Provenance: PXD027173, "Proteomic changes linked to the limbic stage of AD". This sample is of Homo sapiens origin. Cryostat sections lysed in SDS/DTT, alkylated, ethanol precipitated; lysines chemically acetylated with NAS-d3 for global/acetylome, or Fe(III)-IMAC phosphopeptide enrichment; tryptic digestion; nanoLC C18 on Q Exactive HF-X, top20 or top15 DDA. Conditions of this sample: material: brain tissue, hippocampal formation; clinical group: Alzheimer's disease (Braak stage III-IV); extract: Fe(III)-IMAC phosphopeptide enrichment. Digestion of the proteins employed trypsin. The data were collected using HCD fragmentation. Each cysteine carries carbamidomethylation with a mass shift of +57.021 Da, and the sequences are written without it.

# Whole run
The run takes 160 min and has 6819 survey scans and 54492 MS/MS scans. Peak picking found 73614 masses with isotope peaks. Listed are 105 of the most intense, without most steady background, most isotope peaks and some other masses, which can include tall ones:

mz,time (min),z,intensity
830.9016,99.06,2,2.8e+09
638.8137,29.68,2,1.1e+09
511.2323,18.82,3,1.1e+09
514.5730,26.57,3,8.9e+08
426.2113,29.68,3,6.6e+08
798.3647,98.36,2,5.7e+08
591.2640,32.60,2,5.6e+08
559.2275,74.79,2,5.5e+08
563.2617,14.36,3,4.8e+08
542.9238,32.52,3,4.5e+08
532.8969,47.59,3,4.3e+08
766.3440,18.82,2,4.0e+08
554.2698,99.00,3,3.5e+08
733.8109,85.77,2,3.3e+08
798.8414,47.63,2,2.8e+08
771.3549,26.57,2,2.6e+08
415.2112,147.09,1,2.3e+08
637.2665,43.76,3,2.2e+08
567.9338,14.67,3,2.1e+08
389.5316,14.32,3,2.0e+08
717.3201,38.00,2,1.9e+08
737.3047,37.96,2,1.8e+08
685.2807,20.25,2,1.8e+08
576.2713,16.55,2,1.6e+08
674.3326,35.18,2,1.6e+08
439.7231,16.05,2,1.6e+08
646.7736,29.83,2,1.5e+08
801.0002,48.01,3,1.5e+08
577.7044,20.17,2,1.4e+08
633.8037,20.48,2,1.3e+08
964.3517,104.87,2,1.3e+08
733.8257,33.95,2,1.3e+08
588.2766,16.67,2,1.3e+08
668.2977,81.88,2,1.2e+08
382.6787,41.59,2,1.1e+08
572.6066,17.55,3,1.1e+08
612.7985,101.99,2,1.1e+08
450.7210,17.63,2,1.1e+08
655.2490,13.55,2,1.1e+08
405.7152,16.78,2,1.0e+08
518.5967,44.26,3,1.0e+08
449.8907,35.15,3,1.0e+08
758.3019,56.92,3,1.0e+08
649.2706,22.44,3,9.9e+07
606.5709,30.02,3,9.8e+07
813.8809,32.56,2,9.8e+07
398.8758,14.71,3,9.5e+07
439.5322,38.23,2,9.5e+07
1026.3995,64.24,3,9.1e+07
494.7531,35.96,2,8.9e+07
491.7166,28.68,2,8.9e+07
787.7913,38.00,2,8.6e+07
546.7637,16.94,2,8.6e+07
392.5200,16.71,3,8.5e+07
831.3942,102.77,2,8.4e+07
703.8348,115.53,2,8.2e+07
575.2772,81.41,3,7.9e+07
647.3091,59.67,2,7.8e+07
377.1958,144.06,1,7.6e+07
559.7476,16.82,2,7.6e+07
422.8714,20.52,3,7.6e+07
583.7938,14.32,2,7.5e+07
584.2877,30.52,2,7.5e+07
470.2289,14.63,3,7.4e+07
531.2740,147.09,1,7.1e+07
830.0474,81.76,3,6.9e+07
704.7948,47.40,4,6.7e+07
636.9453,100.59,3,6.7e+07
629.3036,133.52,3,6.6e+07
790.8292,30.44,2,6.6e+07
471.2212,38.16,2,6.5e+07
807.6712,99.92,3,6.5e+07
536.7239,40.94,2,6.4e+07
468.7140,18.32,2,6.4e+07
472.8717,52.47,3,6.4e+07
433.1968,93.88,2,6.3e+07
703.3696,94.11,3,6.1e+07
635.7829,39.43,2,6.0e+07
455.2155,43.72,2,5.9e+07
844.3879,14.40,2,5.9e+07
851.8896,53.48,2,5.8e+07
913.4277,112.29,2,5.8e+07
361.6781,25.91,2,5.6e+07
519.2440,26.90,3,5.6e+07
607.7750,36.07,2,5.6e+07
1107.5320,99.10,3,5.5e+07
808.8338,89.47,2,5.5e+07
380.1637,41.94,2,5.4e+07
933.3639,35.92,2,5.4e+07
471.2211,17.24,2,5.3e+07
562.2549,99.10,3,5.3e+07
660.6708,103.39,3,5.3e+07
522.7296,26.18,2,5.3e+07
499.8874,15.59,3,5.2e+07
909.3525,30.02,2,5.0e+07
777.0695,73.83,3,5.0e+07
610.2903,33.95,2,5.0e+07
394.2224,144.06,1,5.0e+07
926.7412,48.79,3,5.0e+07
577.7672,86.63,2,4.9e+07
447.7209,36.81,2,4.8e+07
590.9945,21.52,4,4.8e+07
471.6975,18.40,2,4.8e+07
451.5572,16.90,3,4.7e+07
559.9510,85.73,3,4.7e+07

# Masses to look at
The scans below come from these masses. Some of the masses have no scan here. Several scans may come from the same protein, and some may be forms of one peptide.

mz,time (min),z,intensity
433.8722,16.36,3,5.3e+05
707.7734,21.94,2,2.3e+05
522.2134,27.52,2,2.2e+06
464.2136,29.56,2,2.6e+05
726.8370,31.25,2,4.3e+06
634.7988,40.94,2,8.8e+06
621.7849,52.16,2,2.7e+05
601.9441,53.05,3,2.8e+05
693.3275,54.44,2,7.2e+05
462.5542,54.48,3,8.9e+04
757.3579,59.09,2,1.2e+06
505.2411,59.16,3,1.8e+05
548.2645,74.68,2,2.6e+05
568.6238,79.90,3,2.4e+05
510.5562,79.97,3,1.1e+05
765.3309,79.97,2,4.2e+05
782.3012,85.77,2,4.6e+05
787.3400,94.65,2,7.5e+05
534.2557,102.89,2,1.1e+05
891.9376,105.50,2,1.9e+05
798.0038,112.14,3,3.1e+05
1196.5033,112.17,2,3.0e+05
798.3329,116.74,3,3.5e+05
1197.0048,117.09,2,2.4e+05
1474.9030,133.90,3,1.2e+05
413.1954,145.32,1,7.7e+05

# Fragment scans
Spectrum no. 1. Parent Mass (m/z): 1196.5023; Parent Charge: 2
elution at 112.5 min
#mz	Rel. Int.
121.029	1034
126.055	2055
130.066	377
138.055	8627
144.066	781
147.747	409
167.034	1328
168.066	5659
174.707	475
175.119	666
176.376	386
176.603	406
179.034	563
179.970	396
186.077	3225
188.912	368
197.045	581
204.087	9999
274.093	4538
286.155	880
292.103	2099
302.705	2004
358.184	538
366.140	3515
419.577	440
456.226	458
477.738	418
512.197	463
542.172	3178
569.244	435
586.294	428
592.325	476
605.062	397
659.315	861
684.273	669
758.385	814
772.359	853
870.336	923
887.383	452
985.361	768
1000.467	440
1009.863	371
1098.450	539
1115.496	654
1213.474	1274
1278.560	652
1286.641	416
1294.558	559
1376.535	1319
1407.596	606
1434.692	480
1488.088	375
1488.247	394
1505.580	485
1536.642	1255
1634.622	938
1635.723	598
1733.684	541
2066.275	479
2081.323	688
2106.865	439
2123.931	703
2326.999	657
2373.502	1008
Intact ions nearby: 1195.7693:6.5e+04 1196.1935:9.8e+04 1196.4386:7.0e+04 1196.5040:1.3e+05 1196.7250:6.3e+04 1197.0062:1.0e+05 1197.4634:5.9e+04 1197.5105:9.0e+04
What it could be:
  VWTSGQVEEYDLDADDINS[Phospho]R | 0.99
Source protein: Aquaporin-1 (AQP1, P29972)
Annotated peaks: 175.12 -> y(1), 286.16 -> b(2), 358.18 -> y(3)-98, 456.23 -> b(4)-18, 569.24 -> y(4), 586.29 -> y(5)-98, 659.32 -> b(6), 684.27 -> y(5), 758.39 -> b(7), 772.36 -> y(7)-98, 870.34 -> y(7), 887.38 -> y(8)-98, 985.36 -> y(8), 1000.47 -> y(9)-98, 1098.45 -> y(9), 1115.50 -> y(10)-98, 1213.47 -> y(10), 1278.56 -> y(11)-98, 1294.56 -> b(11), 1376.54 -> y(11), 1407.60 -> y(12)-98, 1505.58 -> y(12), 1536.64 -> y(13)-98, 1634.62 -> y(13), 1635.72 -> y(14)-98, 1733.68 -> y(14), 2106.87 -> y(18)

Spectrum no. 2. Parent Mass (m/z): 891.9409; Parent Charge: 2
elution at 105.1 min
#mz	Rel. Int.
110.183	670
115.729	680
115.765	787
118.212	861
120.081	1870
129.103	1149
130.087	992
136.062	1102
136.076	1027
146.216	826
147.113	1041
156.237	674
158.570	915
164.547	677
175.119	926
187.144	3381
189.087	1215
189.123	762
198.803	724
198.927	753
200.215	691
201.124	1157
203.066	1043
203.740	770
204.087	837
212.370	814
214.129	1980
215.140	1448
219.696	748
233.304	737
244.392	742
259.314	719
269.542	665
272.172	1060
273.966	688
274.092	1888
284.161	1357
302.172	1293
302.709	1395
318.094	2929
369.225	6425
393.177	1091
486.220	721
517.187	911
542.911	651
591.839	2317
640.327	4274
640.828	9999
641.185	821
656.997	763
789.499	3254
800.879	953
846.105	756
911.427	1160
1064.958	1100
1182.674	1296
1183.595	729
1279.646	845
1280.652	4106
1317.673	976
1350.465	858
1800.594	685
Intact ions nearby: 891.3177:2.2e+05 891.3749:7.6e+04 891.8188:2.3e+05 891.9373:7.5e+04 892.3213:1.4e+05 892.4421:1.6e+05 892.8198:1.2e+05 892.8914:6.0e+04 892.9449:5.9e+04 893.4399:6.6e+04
What it could be:
  TSISDPPES[Phospho]PPLLPPR | 0.90
Source protein: Son of sevenless homolog 1 (SOS1, Q07889)
Annotated peaks: 175.12 -> y(1), 189.09 -> b(2), 272.17 -> y(2), 284.16 -> b(3)-18, 302.17 -> b(3), 369.23 -> y(3), 486.22 -> b(5)-18, 640.33 -> y(11)(2+), 789.50 -> y(7), 1279.65 -> y(11)

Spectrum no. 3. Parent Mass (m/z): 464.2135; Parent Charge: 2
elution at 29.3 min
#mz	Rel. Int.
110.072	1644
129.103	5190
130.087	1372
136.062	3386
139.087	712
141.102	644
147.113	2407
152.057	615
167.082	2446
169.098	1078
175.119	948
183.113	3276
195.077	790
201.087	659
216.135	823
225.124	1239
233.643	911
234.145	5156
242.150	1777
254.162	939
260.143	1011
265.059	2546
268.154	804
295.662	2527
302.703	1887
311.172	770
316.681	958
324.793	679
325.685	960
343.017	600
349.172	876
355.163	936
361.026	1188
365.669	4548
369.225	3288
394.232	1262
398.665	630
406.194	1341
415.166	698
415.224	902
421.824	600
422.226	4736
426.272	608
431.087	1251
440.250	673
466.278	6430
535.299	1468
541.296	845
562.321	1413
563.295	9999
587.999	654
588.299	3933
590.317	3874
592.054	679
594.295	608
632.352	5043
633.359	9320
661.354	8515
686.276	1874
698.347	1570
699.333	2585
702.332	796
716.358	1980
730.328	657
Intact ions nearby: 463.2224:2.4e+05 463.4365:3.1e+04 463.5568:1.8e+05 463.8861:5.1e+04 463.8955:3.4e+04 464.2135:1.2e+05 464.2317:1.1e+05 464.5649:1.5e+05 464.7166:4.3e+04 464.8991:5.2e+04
What it could be:
  IQS[Phospho]LGDSK | 0.99
Source protein: Alanine--tRNA ligase, cytoplasmic (AARS1, P49588)
Annotated peaks: 129.10 -> y(1)-18, 130.09 -> y(1)-17, 147.11 -> y(1), 216.14 -> y(2)-18, 225.12 -> b(2)-17, 234.15 -> y(2), 242.15 -> b(2), 260.14 -> y(5)(2+), 311.17 -> b(3)-98, 349.17 -> y(3), 398.67 -> y(7)-18(2+), 406.19 -> y(4), 415.22 -> p-98(2+), 588.30 -> y(6)-98, 686.28 -> y(6), 716.36 -> y(7)-98

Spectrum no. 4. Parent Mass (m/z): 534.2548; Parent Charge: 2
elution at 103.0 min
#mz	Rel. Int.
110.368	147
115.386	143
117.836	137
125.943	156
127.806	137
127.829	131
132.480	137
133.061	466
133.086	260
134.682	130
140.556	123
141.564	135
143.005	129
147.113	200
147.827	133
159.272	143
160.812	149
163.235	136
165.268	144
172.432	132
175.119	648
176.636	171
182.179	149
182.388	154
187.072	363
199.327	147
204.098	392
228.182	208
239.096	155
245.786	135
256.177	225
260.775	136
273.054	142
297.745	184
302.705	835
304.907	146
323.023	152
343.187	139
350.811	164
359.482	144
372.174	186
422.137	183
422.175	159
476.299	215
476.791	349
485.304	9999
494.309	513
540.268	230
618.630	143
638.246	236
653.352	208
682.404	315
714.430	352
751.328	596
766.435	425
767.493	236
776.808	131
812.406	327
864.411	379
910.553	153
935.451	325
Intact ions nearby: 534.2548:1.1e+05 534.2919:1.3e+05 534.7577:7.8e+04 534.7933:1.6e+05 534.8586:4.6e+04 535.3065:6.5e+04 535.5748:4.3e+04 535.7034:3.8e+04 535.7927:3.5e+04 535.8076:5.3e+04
What it could be:
  RWS[Phospho]QLLAN | 0.99
Source protein: Spectrin alpha chain, non-erythrocytic 1 (SPTAN1, Q13813)
Annotated peaks: 133.06 -> y(1), 187.07 -> y(2)-17, 204.10 -> y(2), 343.19 -> b(2), 540.27 -> b(4)-98, 638.25 -> b(4), 653.35 -> b(5)-98, 751.33 -> b(5), 766.44 -> b(6)-98, 864.41 -> b(6), 935.45 -> b(7)

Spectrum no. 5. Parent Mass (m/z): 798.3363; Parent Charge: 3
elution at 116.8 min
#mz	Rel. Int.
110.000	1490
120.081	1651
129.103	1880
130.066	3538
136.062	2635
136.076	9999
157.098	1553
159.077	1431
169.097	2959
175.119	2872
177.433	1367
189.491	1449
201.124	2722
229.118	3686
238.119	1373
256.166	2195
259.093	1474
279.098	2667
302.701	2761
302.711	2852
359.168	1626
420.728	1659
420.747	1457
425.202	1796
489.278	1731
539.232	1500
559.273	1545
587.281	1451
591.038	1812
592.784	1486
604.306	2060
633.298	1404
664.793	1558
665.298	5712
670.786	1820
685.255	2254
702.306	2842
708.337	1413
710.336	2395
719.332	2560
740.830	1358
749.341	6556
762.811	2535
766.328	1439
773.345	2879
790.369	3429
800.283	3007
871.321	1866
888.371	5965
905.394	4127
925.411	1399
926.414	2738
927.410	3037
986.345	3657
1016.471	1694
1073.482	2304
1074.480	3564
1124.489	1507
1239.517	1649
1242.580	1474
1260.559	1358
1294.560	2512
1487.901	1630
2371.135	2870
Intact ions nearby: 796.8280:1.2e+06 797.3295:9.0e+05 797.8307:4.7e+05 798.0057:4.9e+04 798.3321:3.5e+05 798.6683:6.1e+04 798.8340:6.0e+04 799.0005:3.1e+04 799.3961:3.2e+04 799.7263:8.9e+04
What it could be:
  VWTSGQVEEY[Phospho]DLDADDINSR isolated at M+1 | 0.80
Source protein: Aquaporin-1 (AQP1, P29972), if the peptide is right
Annotated peaks: 136.08 -> immonium Y, 175.12 -> y(1), 359.17 -> y(3)-17, 489.28 -> y(4), 587.28 -> y(5)-17, 604.31 -> y(5), 702.31 -> y(6)-17, 719.33 -> y(6), 773.35 -> y(7)-17, 790.37 -> y(7), 888.37 -> y(8)-17, 905.39 -> y(8), 1016.47 -> b(9)

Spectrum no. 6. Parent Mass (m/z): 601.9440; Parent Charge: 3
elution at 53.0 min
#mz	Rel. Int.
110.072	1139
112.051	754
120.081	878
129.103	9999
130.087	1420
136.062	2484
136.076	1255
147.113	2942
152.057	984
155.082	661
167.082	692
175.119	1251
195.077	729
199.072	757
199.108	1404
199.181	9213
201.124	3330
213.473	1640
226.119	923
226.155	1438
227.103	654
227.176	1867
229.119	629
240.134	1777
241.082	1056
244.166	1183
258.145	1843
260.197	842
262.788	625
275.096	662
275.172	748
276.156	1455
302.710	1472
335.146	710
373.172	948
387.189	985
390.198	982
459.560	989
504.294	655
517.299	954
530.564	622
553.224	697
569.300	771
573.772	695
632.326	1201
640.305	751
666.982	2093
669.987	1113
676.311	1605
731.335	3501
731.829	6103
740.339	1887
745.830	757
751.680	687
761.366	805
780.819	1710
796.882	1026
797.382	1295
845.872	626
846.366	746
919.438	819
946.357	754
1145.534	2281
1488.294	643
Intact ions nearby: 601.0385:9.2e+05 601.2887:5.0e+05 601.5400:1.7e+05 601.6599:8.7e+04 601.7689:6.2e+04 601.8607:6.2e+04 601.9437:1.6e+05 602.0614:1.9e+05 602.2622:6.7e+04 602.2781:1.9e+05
What it could be:
  LIQS[Phospho]HPESAEDLQEK | 0.98
Source protein: Spectrin alpha chain, non-erythrocytic 1 (SPTAN1, Q13813)
Annotated peaks: 110.07 -> immonium H, 129.10 -> y(1)-18, 130.09 -> y(1)-17, 147.11 -> y(1), 199.18 -> a(2), 227.18 -> b(2), 258.15 -> y(2)-18, 276.16 -> y(2), 387.19 -> y(3)-17, 517.30 -> y(4), 632.33 -> y(5), 676.31 -> y(12)-98(2+), 740.34 -> y(13)-98(2+), 761.37 -> y(6), 780.82 -> y(13)-17(2+), 796.88 -> y(14)-98(2+), 797.38 -> y(14)-98(2+) iso1, 845.87 -> y(14)(2+), 846.37 -> y(14)(2+) iso1, 919.44 -> y(8), 1145.53 -> y(10)

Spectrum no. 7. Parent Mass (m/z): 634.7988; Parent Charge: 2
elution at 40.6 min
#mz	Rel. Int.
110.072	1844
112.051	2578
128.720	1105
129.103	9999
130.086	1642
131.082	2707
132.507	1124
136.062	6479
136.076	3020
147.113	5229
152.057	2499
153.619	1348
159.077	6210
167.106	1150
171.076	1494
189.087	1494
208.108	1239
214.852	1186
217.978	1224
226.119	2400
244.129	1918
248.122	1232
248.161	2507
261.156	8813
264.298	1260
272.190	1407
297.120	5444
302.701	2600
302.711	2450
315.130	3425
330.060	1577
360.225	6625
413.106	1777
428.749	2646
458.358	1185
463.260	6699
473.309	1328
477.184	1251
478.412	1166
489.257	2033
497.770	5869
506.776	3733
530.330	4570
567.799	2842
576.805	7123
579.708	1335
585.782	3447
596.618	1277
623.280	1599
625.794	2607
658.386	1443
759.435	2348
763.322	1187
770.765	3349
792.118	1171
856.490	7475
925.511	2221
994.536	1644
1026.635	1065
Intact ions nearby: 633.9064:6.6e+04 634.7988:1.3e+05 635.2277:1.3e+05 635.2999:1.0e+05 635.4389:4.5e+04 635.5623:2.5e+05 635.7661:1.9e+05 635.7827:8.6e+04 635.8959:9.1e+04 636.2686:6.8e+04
What it could be:
  TGSS[Phospho]PTQGIVNK | 0.98
Source protein: C-Jun-amino-terminal kinase-interacting protein 3 (MAPK8IP3, Q9UPT6)
Annotated peaks: 129.10 -> y(1)-18, 130.09 -> y(1)-17, 131.08 -> a(2), 147.11 -> y(1), 159.08 -> b(2), 244.13 -> y(2)-17, 261.16 -> y(2), 315.13 -> b(4)-98, 360.23 -> y(3), 413.11 -> b(4), 428.75 -> y(8)(2+), 463.26 -> y(9)-98(2+), 473.31 -> y(4), 506.78 -> y(10)-98(2+), 530.33 -> y(5), 625.79 -> p-18(2+), 658.39 -> y(6), 759.44 -> y(7), 856.49 -> y(8), 925.51 -> y(9)-98

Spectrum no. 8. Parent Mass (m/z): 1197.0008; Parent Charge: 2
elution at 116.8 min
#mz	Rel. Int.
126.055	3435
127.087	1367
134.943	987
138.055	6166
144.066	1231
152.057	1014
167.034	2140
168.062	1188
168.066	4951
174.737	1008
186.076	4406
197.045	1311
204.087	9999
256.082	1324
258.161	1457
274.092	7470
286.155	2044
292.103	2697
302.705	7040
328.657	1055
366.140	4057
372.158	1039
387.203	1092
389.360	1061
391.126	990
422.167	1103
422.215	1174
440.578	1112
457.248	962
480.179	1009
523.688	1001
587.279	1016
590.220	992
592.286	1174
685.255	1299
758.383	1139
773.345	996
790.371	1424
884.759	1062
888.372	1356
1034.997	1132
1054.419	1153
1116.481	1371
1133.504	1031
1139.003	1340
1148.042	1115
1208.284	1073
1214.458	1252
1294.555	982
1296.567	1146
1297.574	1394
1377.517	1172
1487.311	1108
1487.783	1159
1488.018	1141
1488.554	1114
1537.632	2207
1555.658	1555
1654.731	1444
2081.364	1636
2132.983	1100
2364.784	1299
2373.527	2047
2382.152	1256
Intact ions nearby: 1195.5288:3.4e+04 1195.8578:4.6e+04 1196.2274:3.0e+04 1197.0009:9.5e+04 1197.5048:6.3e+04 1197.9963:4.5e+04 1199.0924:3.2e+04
What it could be:
  VWTSGQVEEY[Phospho]DLDADDINSR isolated at M+1 | 0.40
  VWTS[Phospho]GQVEEYDLDADDINSR isolated at M+1 | 0.20
  VWTS[Phospho]GQ[Deamidated]VEEYDLDADDINSR | 0.05
Source protein: Aquaporin-1 (AQP1, P29972), if the peptide is right
Annotated peaks, taking the likeliest candidate: 258.16 -> a(2), 286.16 -> b(2), 387.20 -> b(3), 587.28 -> y(5)-17, 758.38 -> b(7), 773.35 -> y(7)-17, 790.37 -> y(7), 888.37 -> y(8)-17, 1116.48 -> y(10)-17, 1133.50 -> y(10), 1488.55 -> y(12)-17

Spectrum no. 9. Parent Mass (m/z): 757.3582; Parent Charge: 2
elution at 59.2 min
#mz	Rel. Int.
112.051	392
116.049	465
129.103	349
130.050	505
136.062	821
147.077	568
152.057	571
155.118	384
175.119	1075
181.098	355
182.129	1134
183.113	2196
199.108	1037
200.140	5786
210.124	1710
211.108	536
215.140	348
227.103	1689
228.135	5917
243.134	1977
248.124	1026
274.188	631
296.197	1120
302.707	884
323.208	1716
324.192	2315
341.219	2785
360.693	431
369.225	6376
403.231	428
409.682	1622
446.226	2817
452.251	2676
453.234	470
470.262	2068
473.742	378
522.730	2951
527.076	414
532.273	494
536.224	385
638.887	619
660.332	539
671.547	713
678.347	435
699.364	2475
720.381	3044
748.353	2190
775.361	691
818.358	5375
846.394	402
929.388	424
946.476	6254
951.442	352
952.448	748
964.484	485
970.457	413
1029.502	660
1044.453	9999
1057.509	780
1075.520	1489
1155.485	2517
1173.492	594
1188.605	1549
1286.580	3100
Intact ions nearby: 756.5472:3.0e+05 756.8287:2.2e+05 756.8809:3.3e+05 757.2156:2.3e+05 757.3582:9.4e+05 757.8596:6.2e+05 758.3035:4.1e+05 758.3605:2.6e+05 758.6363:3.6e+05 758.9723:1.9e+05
What it could be:
  QVIEPEPGQS[Phospho]PPR | 0.99
Source protein: Phospholipid phosphatase-related protein type 4 (PLPPR4, Q7Z2D5)
Annotated peaks: 175.12 -> y(1), 199.11 -> int EP-28, 200.14 -> a(2), 210.12 -> b(2)-18, 211.11 -> b(2)-17, 215.14 -> int IE-28, 227.10 -> int EP, 228.14 -> b(2), 243.13 -> int IE, 323.21 -> b(3)-18, 324.19 -> b(3)-17, 341.22 -> b(3), 360.69 -> y(7)-98(2+), 369.23 -> y(3), 409.68 -> y(7)(2+), 452.25 -> b(4)-18, 453.23 -> b(4)-17, 470.26 -> b(4), 473.74 -> y(9)-98(2+), 522.73 -> y(9)(2+), 536.22 -> y(4), 678.35 -> b(6)-18, 720.38 -> y(7)-98, 748.35 -> p-18(2+), 818.36 -> y(7), 929.39 -> y(8)-18, 946.48 -> y(9)-98, 1044.45 -> y(9), 1075.52 -> y(10)-98, 1155.49 -> y(10)-18, 1173.49 -> y(10), 1188.61 -> y(11)-98, 1286.58 -> y(11)

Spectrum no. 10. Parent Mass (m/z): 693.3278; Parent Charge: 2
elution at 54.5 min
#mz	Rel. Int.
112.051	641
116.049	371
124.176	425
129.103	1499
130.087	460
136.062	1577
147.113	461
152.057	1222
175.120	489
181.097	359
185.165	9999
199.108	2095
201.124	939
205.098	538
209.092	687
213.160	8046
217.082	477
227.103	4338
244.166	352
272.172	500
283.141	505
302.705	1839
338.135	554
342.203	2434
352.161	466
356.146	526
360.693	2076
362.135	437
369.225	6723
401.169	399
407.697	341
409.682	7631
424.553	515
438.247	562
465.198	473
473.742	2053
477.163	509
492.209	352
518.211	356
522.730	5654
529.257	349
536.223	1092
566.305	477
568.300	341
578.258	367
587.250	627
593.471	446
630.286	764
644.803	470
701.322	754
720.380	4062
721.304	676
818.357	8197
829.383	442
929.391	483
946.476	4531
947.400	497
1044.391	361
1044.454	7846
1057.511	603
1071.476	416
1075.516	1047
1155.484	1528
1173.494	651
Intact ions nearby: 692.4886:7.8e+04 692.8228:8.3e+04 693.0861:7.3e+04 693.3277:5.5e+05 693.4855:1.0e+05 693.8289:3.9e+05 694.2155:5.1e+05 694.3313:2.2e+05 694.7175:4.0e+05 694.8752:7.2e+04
Compared with scan 9, the neutral mass is about 128.06 Da lighter. Shared peaks include scan 9's y(1), y(3), y(4), y(7), y(7)(2+), y(9), y(9)(2+) and y(10). Shifted by that mass: scan 9's b(3) to 213.16 (b(2) here), b(4) to 342.20 (b(3) here).
What it could be:
  VIEPEPGQS[Phospho]PPR | 0.99
Source protein: Phospholipid phosphatase-related protein type 4 (PLPPR4, Q7Z2D5)
Annotated peaks: 175.12 -> y(1), 185.17 -> a(2), 199.11 -> int EP-28, 209.09 -> int EP-18, 213.16 -> b(2), 227.10 -> int EP, 272.17 -> y(2), 283.14 -> int PGQ, 338.14 -> int EPE-18, 342.20 -> b(3), 356.15 -> int EPE, 360.69 -> y(7)-98(2+), 369.23 -> y(3), 401.17 -> y(7)-17(2+), 409.68 -> y(7)(2+), 438.25 -> y(4)-98, 465.20 -> y(8)-18(2+), 473.74 -> y(9)-98(2+), 518.21 -> y(4)-18, 522.73 -> y(9)(2+), 536.22 -> y(4), 566.31 -> y(5)-98, 568.30 -> b(5), 587.25 -> y(10)(2+), 720.38 -> y(7)-98, 721.30 -> y(6), 818.36 -> y(7), 929.39 -> y(8)-18, 946.48 -> y(9)-98, 947.40 -> y(8), 1044.45 -> y(9), 1075.52 -> y(10)-98, 1155.48 -> y(10)-18, 1173.49 -> y(10)

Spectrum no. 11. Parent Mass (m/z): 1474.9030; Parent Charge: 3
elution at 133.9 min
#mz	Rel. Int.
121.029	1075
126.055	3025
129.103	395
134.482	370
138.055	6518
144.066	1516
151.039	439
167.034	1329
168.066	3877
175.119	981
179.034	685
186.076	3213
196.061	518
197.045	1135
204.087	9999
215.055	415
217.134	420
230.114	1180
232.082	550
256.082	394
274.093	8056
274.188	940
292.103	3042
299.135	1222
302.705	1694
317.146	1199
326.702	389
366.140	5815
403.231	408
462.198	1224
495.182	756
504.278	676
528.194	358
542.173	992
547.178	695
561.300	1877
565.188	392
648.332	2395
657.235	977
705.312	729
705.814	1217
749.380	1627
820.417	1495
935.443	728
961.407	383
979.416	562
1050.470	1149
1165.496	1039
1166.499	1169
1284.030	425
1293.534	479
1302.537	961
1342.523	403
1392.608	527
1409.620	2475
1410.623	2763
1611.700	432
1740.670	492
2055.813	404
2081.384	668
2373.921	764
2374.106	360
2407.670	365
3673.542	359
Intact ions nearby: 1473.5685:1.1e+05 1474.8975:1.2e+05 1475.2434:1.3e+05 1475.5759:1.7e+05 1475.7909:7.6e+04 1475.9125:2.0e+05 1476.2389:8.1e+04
What it could be:
  TQSYPTDWSDDESNNPFS[Phospho]STDANGDSN[Deamidated]PFDDDATSGTEVR | 0.30
  TQSYPTDWSDDESNNPFS[Phospho]STDAN[Deamidated]GDSNPFDDDATSGTEVR | 0.30
  TQSYPTDWSDDESNNPFSSTDANGDS[Phospho]NPFDDDATSGTEVR isolated at M+1 | 0.15
Source protein: Protein kinase C and casein kinase substrate in neurons protein 2 (PACSIN2, Q9UNF0), if the peptide is right
Annotated peaks, taking the likeliest candidate: 175.12 -> y(1), 230.11 -> b(2), 274.19 -> y(2), 299.14 -> b(3)-18, 317.15 -> b(3), 403.23 -> y(3), 462.20 -> b(4)-18, 504.28 -> y(4), 561.30 -> y(5), 648.33 -> y(6), 705.31 -> y(13)(2+), 705.81 -> y(13)(2+) iso1, 749.38 -> y(7), 820.42 -> y(8), 935.44 -> y(9), 961.41 -> b(8)-18, 979.42 -> b(8), 1050.47 -> y(10), 1165.50 -> y(11), 1166.50 -> y(11) iso1, 1409.62 -> y(13), 1410.62 -> y(13) iso1, 1740.67 -> b(15)

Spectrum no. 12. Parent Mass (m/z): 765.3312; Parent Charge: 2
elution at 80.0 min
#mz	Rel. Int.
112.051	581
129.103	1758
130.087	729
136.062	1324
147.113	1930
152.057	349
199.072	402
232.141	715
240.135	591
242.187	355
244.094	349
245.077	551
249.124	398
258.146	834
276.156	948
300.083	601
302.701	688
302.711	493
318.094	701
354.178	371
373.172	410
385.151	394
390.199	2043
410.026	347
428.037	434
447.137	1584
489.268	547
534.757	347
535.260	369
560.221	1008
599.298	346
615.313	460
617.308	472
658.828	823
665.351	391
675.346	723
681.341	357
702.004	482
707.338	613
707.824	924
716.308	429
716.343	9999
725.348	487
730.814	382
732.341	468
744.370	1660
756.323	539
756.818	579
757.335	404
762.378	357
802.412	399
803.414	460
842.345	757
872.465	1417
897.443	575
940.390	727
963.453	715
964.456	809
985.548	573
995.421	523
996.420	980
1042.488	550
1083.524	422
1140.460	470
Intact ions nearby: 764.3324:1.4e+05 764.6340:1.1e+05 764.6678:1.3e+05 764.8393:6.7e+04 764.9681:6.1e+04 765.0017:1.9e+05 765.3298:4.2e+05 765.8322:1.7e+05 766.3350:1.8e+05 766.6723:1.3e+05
What it could be:
  DSDELKS[Phospho]WVNEK | 0.99
Source protein: Spectrin alpha chain, non-erythrocytic 1 (SPTAN1, Q13813)
Annotated peaks: 129.10 -> y(1)-18, 130.09 -> y(1)-17, 147.11 -> y(1), 242.19 -> int LK, 244.09 -> int NE, 245.08 -> int DE, 258.15 -> y(2)-18, 276.16 -> y(2), 300.08 -> b(3)-18, 318.09 -> b(3), 373.17 -> y(3)-17, 390.20 -> y(3), 447.14 -> b(4), 489.27 -> y(4), 560.22 -> b(5), 615.31 -> y(10)-98(2+), 658.83 -> y(11)-98(2+), 675.35 -> y(5), 707.82 -> y(11)(2+), 716.34 -> p-98(2+), 744.37 -> y(6)-98, 756.32 -> p-18(2+), 756.82 -> p-17(2+), 757.34 -> b(7)-98, 842.35 -> y(6), 872.47 -> y(7)-98, 985.55 -> y(8)-98, 1042.49 -> b(9)-98, 1083.52 -> y(8), 1140.46 -> b(9)

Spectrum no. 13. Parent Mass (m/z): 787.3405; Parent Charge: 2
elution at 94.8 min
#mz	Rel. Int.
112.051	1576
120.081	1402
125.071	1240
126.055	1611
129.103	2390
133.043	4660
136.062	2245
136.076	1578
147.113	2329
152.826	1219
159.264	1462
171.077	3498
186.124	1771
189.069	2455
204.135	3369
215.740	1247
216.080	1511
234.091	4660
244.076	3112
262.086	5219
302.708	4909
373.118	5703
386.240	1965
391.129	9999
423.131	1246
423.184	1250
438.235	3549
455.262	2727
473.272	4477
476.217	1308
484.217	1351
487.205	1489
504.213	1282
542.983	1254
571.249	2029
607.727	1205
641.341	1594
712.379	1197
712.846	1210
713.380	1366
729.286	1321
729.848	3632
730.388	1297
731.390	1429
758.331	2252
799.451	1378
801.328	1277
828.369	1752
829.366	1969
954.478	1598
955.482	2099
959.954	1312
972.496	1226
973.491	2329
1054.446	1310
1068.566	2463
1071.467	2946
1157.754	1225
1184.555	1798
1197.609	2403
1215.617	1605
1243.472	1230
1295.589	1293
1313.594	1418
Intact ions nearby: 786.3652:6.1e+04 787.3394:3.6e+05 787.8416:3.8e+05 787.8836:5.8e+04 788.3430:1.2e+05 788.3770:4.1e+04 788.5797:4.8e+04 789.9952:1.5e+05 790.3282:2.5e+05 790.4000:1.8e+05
What it could be:
  CTELNQAWSS[Phospho]LGK | 0.95
Source protein: Spectrin alpha chain, non-erythrocytic 1 (SPTAN1, Q13813)
Annotated peaks: 129.10 -> y(1)-18, 133.04 -> a(1), 147.11 -> y(1), 186.12 -> y(2)-18, 204.14 -> y(2), 234.09 -> a(2), 244.08 -> b(2)-18, 262.09 -> b(2), 373.12 -> b(3)-18, 386.24 -> y(4)-98, 391.13 -> b(3), 473.27 -> y(5)-98, 476.22 -> a(4), 484.22 -> y(4), 504.21 -> b(4), 571.25 -> y(5), 729.29 -> b(6)-17, 730.39 -> y(7)-98, 828.37 -> y(7), 972.50 -> y(9)-98

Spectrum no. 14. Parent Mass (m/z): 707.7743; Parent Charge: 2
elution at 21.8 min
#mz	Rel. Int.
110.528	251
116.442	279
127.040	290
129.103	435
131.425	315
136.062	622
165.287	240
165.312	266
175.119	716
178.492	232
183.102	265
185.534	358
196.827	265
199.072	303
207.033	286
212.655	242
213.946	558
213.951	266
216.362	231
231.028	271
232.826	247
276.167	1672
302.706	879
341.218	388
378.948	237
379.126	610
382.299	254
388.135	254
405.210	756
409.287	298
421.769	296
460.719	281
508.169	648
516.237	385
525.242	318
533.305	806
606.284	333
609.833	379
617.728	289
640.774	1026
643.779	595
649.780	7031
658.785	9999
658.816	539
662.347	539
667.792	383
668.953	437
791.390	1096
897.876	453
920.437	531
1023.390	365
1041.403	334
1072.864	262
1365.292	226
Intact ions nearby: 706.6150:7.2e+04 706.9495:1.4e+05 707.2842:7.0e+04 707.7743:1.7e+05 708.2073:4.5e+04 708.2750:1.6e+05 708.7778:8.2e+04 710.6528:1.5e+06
What it could be:
  [Gln->pyro-Glu]-QSS[Phospho]EEEEKETR | 0.80
  [Gln->pyro-Glu]-QS[Phospho]SEEEEKETR | 0.15
Source protein: Zinc transporter SLC39A7 (SLC39A7, Q92504)
Annotated peaks, taking the likeliest candidate: 175.12 -> y(1), 199.07 -> b(2), 276.17 -> y(2), 388.14 -> int EEE, 405.21 -> y(3), 460.72 -> y(7)(2+), 516.24 -> y(8)-18(2+), 525.24 -> y(8)(2+), 533.31 -> y(4), 658.79 -> p-98(2+), 662.35 -> y(5), 791.39 -> y(6), 920.44 -> y(7), 1041.40 -> b(9)-98

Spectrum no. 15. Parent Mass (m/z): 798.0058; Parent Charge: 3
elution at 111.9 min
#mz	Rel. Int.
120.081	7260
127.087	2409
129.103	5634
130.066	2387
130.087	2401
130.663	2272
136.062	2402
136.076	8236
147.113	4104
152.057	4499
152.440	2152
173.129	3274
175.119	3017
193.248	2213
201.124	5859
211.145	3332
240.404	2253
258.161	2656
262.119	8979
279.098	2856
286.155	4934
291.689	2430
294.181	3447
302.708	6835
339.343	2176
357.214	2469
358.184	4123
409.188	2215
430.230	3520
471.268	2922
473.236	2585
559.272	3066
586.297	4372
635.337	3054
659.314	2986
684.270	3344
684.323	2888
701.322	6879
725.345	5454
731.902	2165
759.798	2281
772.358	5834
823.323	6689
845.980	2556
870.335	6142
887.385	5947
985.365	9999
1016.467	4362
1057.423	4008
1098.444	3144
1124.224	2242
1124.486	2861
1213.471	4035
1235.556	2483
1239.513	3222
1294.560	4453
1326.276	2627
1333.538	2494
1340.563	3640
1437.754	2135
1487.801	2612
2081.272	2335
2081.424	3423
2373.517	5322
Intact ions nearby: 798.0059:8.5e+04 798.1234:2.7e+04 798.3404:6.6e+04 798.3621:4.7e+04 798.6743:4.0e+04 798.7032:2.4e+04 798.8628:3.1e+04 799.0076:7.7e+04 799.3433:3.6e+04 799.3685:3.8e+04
The same neutral mass as scan 1, in a different charge state. Shared peaks include that scan's b(6), b(11), y(1), y(5), y(7), y(8), y(9) and y(10).
What it could be:
  VWTSGQVEEYDLDADDINS[Phospho]R | 0.99
Source protein: Aquaporin-1 (AQP1, P29972)
Annotated peaks: 136.08 -> immonium Y, 175.12 -> y(1), 258.16 -> a(2), 286.16 -> b(2), 358.18 -> y(3)-98, 471.27 -> y(4)-98, 586.30 -> y(5)-98, 659.31 -> b(6), 684.27 -> y(5), 701.32 -> y(6)-98, 772.36 -> y(7)-98, 870.34 -> y(7), 887.39 -> y(8)-98, 985.37 -> y(8), 1016.47 -> b(9), 1098.44 -> y(9), 1213.47 -> y(10), 1294.56 -> b(11)

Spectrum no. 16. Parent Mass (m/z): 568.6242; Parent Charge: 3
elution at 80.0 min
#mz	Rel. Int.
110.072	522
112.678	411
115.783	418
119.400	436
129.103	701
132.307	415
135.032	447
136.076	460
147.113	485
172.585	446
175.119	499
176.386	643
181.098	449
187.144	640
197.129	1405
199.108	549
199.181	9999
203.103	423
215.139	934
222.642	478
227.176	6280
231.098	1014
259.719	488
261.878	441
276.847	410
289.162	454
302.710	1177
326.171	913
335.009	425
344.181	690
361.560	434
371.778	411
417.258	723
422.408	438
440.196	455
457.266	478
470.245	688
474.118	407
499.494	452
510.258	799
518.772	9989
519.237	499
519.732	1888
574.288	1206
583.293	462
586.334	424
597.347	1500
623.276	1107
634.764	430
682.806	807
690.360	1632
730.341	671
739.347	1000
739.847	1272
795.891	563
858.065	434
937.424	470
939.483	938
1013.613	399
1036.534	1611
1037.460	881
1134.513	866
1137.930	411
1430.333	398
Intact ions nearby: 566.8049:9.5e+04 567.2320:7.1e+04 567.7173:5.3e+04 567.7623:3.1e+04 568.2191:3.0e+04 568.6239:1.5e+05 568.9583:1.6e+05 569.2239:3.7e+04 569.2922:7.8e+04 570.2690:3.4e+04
What it could be:
  ILLTEPPMNPT[Phospho]KNR | 0.99
Source protein: Actin-related protein 2 (ACTR2, P61160)
Annotated peaks: 175.12 -> y(1), 187.14 -> int LT-28, 197.13 -> int LT-18, 199.18 -> a(2), 203.10 -> int TE-28, 215.14 -> int LT, 227.18 -> b(2), 231.10 -> int TE, 289.16 -> y(2), 326.17 -> int LTE-18, 344.18 -> int LTE, 417.26 -> y(3), 440.20 -> int PPMN, 457.27 -> int LLTE, 470.25 -> y(8)-98(2+), 518.77 -> y(9)-98(2+), 519.24 -> y(8)(2+), 583.29 -> y(10)-98(2+), 597.35 -> y(5)-98, 623.28 -> y(10)-18(2+), 682.81 -> y(11)(2+), 690.36 -> y(12)-98(2+), 730.34 -> y(12)-18(2+), 739.35 -> y(12)(2+), 739.85 -> y(12)(2+) iso1, 795.89 -> y(13)(2+), 939.48 -> y(8)-98, 1036.53 -> y(9)-98, 1037.46 -> y(8), 1134.51 -> y(9)

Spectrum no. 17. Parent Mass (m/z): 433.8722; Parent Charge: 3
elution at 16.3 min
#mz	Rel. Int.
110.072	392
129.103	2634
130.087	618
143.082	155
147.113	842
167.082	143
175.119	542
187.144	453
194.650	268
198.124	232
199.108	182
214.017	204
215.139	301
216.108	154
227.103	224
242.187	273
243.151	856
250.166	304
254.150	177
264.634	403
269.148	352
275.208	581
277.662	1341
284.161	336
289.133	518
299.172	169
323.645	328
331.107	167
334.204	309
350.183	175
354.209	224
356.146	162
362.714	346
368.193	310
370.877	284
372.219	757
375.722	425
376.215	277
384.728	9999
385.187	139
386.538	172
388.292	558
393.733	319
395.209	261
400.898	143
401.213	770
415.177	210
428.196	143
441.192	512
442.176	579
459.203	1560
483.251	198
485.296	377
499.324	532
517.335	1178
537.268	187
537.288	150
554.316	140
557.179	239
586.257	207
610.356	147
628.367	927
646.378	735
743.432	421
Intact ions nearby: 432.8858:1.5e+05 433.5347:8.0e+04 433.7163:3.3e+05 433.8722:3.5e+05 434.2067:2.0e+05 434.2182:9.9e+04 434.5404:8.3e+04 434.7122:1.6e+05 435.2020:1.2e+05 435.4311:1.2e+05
What it could be:
  KCS[Phospho]TPEEIKK | 0.60
  KCST[Phospho]PEEIKK | 0.40
Source protein: Destrin (DSTN, P60981)
Annotated peaks, taking the likeliest candidate: 129.10 -> y(1)-18, 130.09 -> y(1)-17, 147.11 -> y(1), 194.65 -> y(3)(2+), 250.17 -> y(4)-18(2+), 275.21 -> y(2), 289.13 -> b(2), 356.15 -> int PEE, 372.22 -> y(6)(2+), 388.29 -> y(3), 401.21 -> p-98(3+), 428.20 -> p-17(3+), 459.20 -> b(4)-98, 499.32 -> y(4)-18, 517.34 -> y(4), 537.27 -> y(9)-98(2+), 557.18 -> b(4), 586.26 -> y(9)(2+), 628.37 -> y(5)-18, 646.38 -> y(5), 743.43 -> y(6)

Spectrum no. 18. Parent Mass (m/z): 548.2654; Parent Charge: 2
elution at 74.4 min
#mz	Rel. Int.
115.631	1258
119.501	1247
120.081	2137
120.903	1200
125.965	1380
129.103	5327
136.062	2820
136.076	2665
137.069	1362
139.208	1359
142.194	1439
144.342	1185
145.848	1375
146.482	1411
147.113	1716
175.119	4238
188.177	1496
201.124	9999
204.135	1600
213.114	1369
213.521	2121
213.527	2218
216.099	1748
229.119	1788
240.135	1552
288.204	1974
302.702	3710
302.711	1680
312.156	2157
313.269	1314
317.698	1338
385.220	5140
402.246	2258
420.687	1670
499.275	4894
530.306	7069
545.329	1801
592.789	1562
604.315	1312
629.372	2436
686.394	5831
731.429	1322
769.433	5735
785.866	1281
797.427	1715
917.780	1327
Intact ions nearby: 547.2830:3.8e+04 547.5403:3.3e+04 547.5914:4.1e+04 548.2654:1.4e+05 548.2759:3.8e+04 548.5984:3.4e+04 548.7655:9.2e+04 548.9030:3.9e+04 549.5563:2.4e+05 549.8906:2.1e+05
What it could be:
  DLT[Phospho]GVQNLR | 0.99
Source protein: Spectrin alpha chain, non-erythrocytic 1 (SPTAN1, Q13813)
Annotated peaks: 175.12 -> y(1), 201.12 -> a(2), 229.12 -> b(2), 288.20 -> y(2), 312.16 -> b(3)-98, 385.22 -> y(3)-17, 402.25 -> y(3), 499.28 -> p-98(2+), 530.31 -> y(4), 629.37 -> y(5), 686.39 -> y(6), 769.43 -> y(7)-98

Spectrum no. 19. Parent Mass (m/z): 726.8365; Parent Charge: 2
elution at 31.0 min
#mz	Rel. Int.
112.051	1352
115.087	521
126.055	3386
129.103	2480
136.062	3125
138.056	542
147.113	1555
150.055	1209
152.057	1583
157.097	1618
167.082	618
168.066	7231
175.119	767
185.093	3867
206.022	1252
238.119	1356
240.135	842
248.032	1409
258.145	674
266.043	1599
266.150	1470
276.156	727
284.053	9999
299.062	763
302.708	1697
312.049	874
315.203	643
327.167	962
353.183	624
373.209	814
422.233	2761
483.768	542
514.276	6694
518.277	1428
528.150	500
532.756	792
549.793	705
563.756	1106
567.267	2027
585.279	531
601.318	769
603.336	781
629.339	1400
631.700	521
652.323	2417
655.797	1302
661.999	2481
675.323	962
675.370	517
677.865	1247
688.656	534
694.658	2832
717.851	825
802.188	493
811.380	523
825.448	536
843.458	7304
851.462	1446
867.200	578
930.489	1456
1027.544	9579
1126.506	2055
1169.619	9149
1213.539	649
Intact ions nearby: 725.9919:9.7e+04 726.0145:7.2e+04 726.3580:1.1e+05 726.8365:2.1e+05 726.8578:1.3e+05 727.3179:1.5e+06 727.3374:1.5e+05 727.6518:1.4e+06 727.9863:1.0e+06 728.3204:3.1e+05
What it could be: not identified

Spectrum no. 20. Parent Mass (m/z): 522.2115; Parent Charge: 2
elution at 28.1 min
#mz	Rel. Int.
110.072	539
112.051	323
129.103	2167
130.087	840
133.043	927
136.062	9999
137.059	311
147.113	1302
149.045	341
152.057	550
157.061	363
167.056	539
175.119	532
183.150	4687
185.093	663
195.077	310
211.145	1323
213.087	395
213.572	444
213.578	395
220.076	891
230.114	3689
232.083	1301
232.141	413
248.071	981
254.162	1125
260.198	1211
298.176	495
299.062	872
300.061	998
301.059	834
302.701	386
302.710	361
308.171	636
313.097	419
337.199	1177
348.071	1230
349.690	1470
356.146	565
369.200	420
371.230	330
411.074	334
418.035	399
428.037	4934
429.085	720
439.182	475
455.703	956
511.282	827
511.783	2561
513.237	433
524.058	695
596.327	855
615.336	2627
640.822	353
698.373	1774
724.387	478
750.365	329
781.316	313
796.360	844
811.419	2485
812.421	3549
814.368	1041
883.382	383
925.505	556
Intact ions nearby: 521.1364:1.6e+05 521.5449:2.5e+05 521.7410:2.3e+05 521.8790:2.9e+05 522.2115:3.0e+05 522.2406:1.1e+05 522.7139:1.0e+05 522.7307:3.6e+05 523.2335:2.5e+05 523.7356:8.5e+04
What it could be:
  CST[Phospho]PEEIK | 0.99
Source protein: Destrin (DSTN, P60981)
Annotated peaks: 129.10 -> y(1)-18, 130.09 -> y(1)-17, 133.04 -> a(1), 147.11 -> y(1), 220.08 -> a(2), 248.07 -> b(2), 260.20 -> y(2), 308.17 -> y(5)(2+), 349.69 -> y(6)-98(2+), 356.15 -> int PEE, 371.23 -> y(3)-18, 411.07 -> b(3)-18, 429.09 -> b(3), 615.34 -> y(5), 698.37 -> y(6)-98, 883.38 -> y(7)

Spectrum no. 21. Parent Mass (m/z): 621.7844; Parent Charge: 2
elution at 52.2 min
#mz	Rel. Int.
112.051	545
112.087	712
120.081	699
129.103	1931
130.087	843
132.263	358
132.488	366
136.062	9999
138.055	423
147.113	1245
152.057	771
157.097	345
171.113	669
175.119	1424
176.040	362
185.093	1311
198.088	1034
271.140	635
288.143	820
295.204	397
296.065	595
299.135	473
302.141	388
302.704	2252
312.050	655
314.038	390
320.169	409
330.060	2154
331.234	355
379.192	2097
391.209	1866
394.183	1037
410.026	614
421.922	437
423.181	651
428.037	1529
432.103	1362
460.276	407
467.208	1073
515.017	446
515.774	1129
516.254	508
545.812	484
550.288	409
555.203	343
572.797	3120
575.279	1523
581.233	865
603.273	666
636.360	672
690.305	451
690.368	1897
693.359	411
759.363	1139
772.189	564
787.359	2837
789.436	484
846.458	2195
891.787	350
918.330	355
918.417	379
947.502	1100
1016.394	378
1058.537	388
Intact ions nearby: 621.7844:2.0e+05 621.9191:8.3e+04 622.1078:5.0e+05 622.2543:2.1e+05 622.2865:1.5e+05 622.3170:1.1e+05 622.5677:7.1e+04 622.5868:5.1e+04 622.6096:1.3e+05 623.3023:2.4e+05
What it could be:
  NT[Phospho]TGVTEEALK | 0.99
Source protein: Spectrin alpha chain, non-erythrocytic 1 (SPTAN1, Q13813)
Annotated peaks: 129.10 -> y(1)-18, 130.09 -> y(1)-17, 147.11 -> y(1), 198.09 -> b(2)-98, 296.07 -> b(2), 299.14 -> b(3)-98, 331.23 -> y(3), 460.28 -> y(4), 515.77 -> y(10)-98(2+), 572.80 -> p-98(2+), 690.37 -> y(6), 789.44 -> y(7), 846.46 -> y(8), 947.50 -> y(9)

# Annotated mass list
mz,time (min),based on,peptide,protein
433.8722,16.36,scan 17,KCS[Phospho]TPEEIKK (site uncertain),DSTN
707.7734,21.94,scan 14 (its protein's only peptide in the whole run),[Gln->pyro-Glu]-QSS[Phospho]EEEEKETR (site uncertain),SLC39A7 (rests on one peptide)
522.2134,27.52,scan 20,CST[Phospho]PEEIK,DSTN
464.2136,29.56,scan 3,IQS[Phospho]LGDSK,AARS1
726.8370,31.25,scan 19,no label,-
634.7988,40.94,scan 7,TGSS[Phospho]PTQGIVNK,MAPK8IP3
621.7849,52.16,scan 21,NT[Phospho]TGVTEEALK,SPTAN1
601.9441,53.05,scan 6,LIQS[Phospho]HPESAEDLQEK,SPTAN1
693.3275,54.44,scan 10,VIEPEPGQS[Phospho]PPR,PLPPR4
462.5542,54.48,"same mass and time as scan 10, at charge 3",VIEPEPGQS[Phospho]PPR,PLPPR4
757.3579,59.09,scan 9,QVIEPEPGQS[Phospho]PPR,PLPPR4
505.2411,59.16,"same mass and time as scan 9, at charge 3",QVIEPEPGQS[Phospho]PPR,PLPPR4
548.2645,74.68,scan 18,DLT[Phospho]GVQNLR,SPTAN1
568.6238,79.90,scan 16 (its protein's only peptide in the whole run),ILLTEPPMNPT[Phospho]KNR,ACTR2 (rests on one peptide)
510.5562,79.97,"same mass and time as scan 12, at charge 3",DSDELKS[Phospho]WVNEK,SPTAN1
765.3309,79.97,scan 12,DSDELKS[Phospho]WVNEK,SPTAN1
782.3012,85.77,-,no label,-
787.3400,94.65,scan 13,CTELNQAWSS[Phospho]LGK,SPTAN1
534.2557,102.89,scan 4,RWS[Phospho]QLLAN,SPTAN1
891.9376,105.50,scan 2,TSISDPPES[Phospho]PPLLPPR,SOS1
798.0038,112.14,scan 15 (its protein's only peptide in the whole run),VWTSGQVEEYDLDADDINS[Phospho]R,AQP1 (rests on one peptide)
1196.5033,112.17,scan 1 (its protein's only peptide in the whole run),VWTSGQVEEYDLDADDINS[Phospho]R,AQP1 (rests on one peptide)
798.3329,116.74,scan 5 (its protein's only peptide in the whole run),VWTSGQVEEY[Phospho]DLDADDINSR isolated at M+1 (uncertain),"AQP1, if the peptide is right (rests on one peptide)"
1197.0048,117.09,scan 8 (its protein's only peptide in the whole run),VWTSGQVEEY[Phospho]DLDADDINSR isolated at M+1 (only a guess),"AQP1, if the peptide is right (rests on one peptide)"
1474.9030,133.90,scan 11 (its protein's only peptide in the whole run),TQSYPTDWSDDESNNPFS[Phospho]STDANGDSN[Deamidated]PFDDDATSGTEVR (only a guess),"PACSIN2, if the peptide is right (rests on one peptide)"
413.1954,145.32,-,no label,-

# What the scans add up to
- Scans 4, 6, 12, 13, 18 and 21: 6 peptides of Spectrin alpha chain, non-erythrocytic 1 (SPTAN1, Q13813). These scans cover residues 581-592, 1299-1326, 1795-1803, 2064-2071 and 2316-2326 of its 2472 residues.
- Scans 9 and 10: 2 peptides of Phospholipid phosphatase-related protein type 4 (PLPPR4, Q7Z2D5). These scans cover residues 463-475 of its 763 residues.
- Scans 17 and 20: 2 peptides of Destrin (DSTN, P60981). These scans cover residues 22-31 of its 165 residues.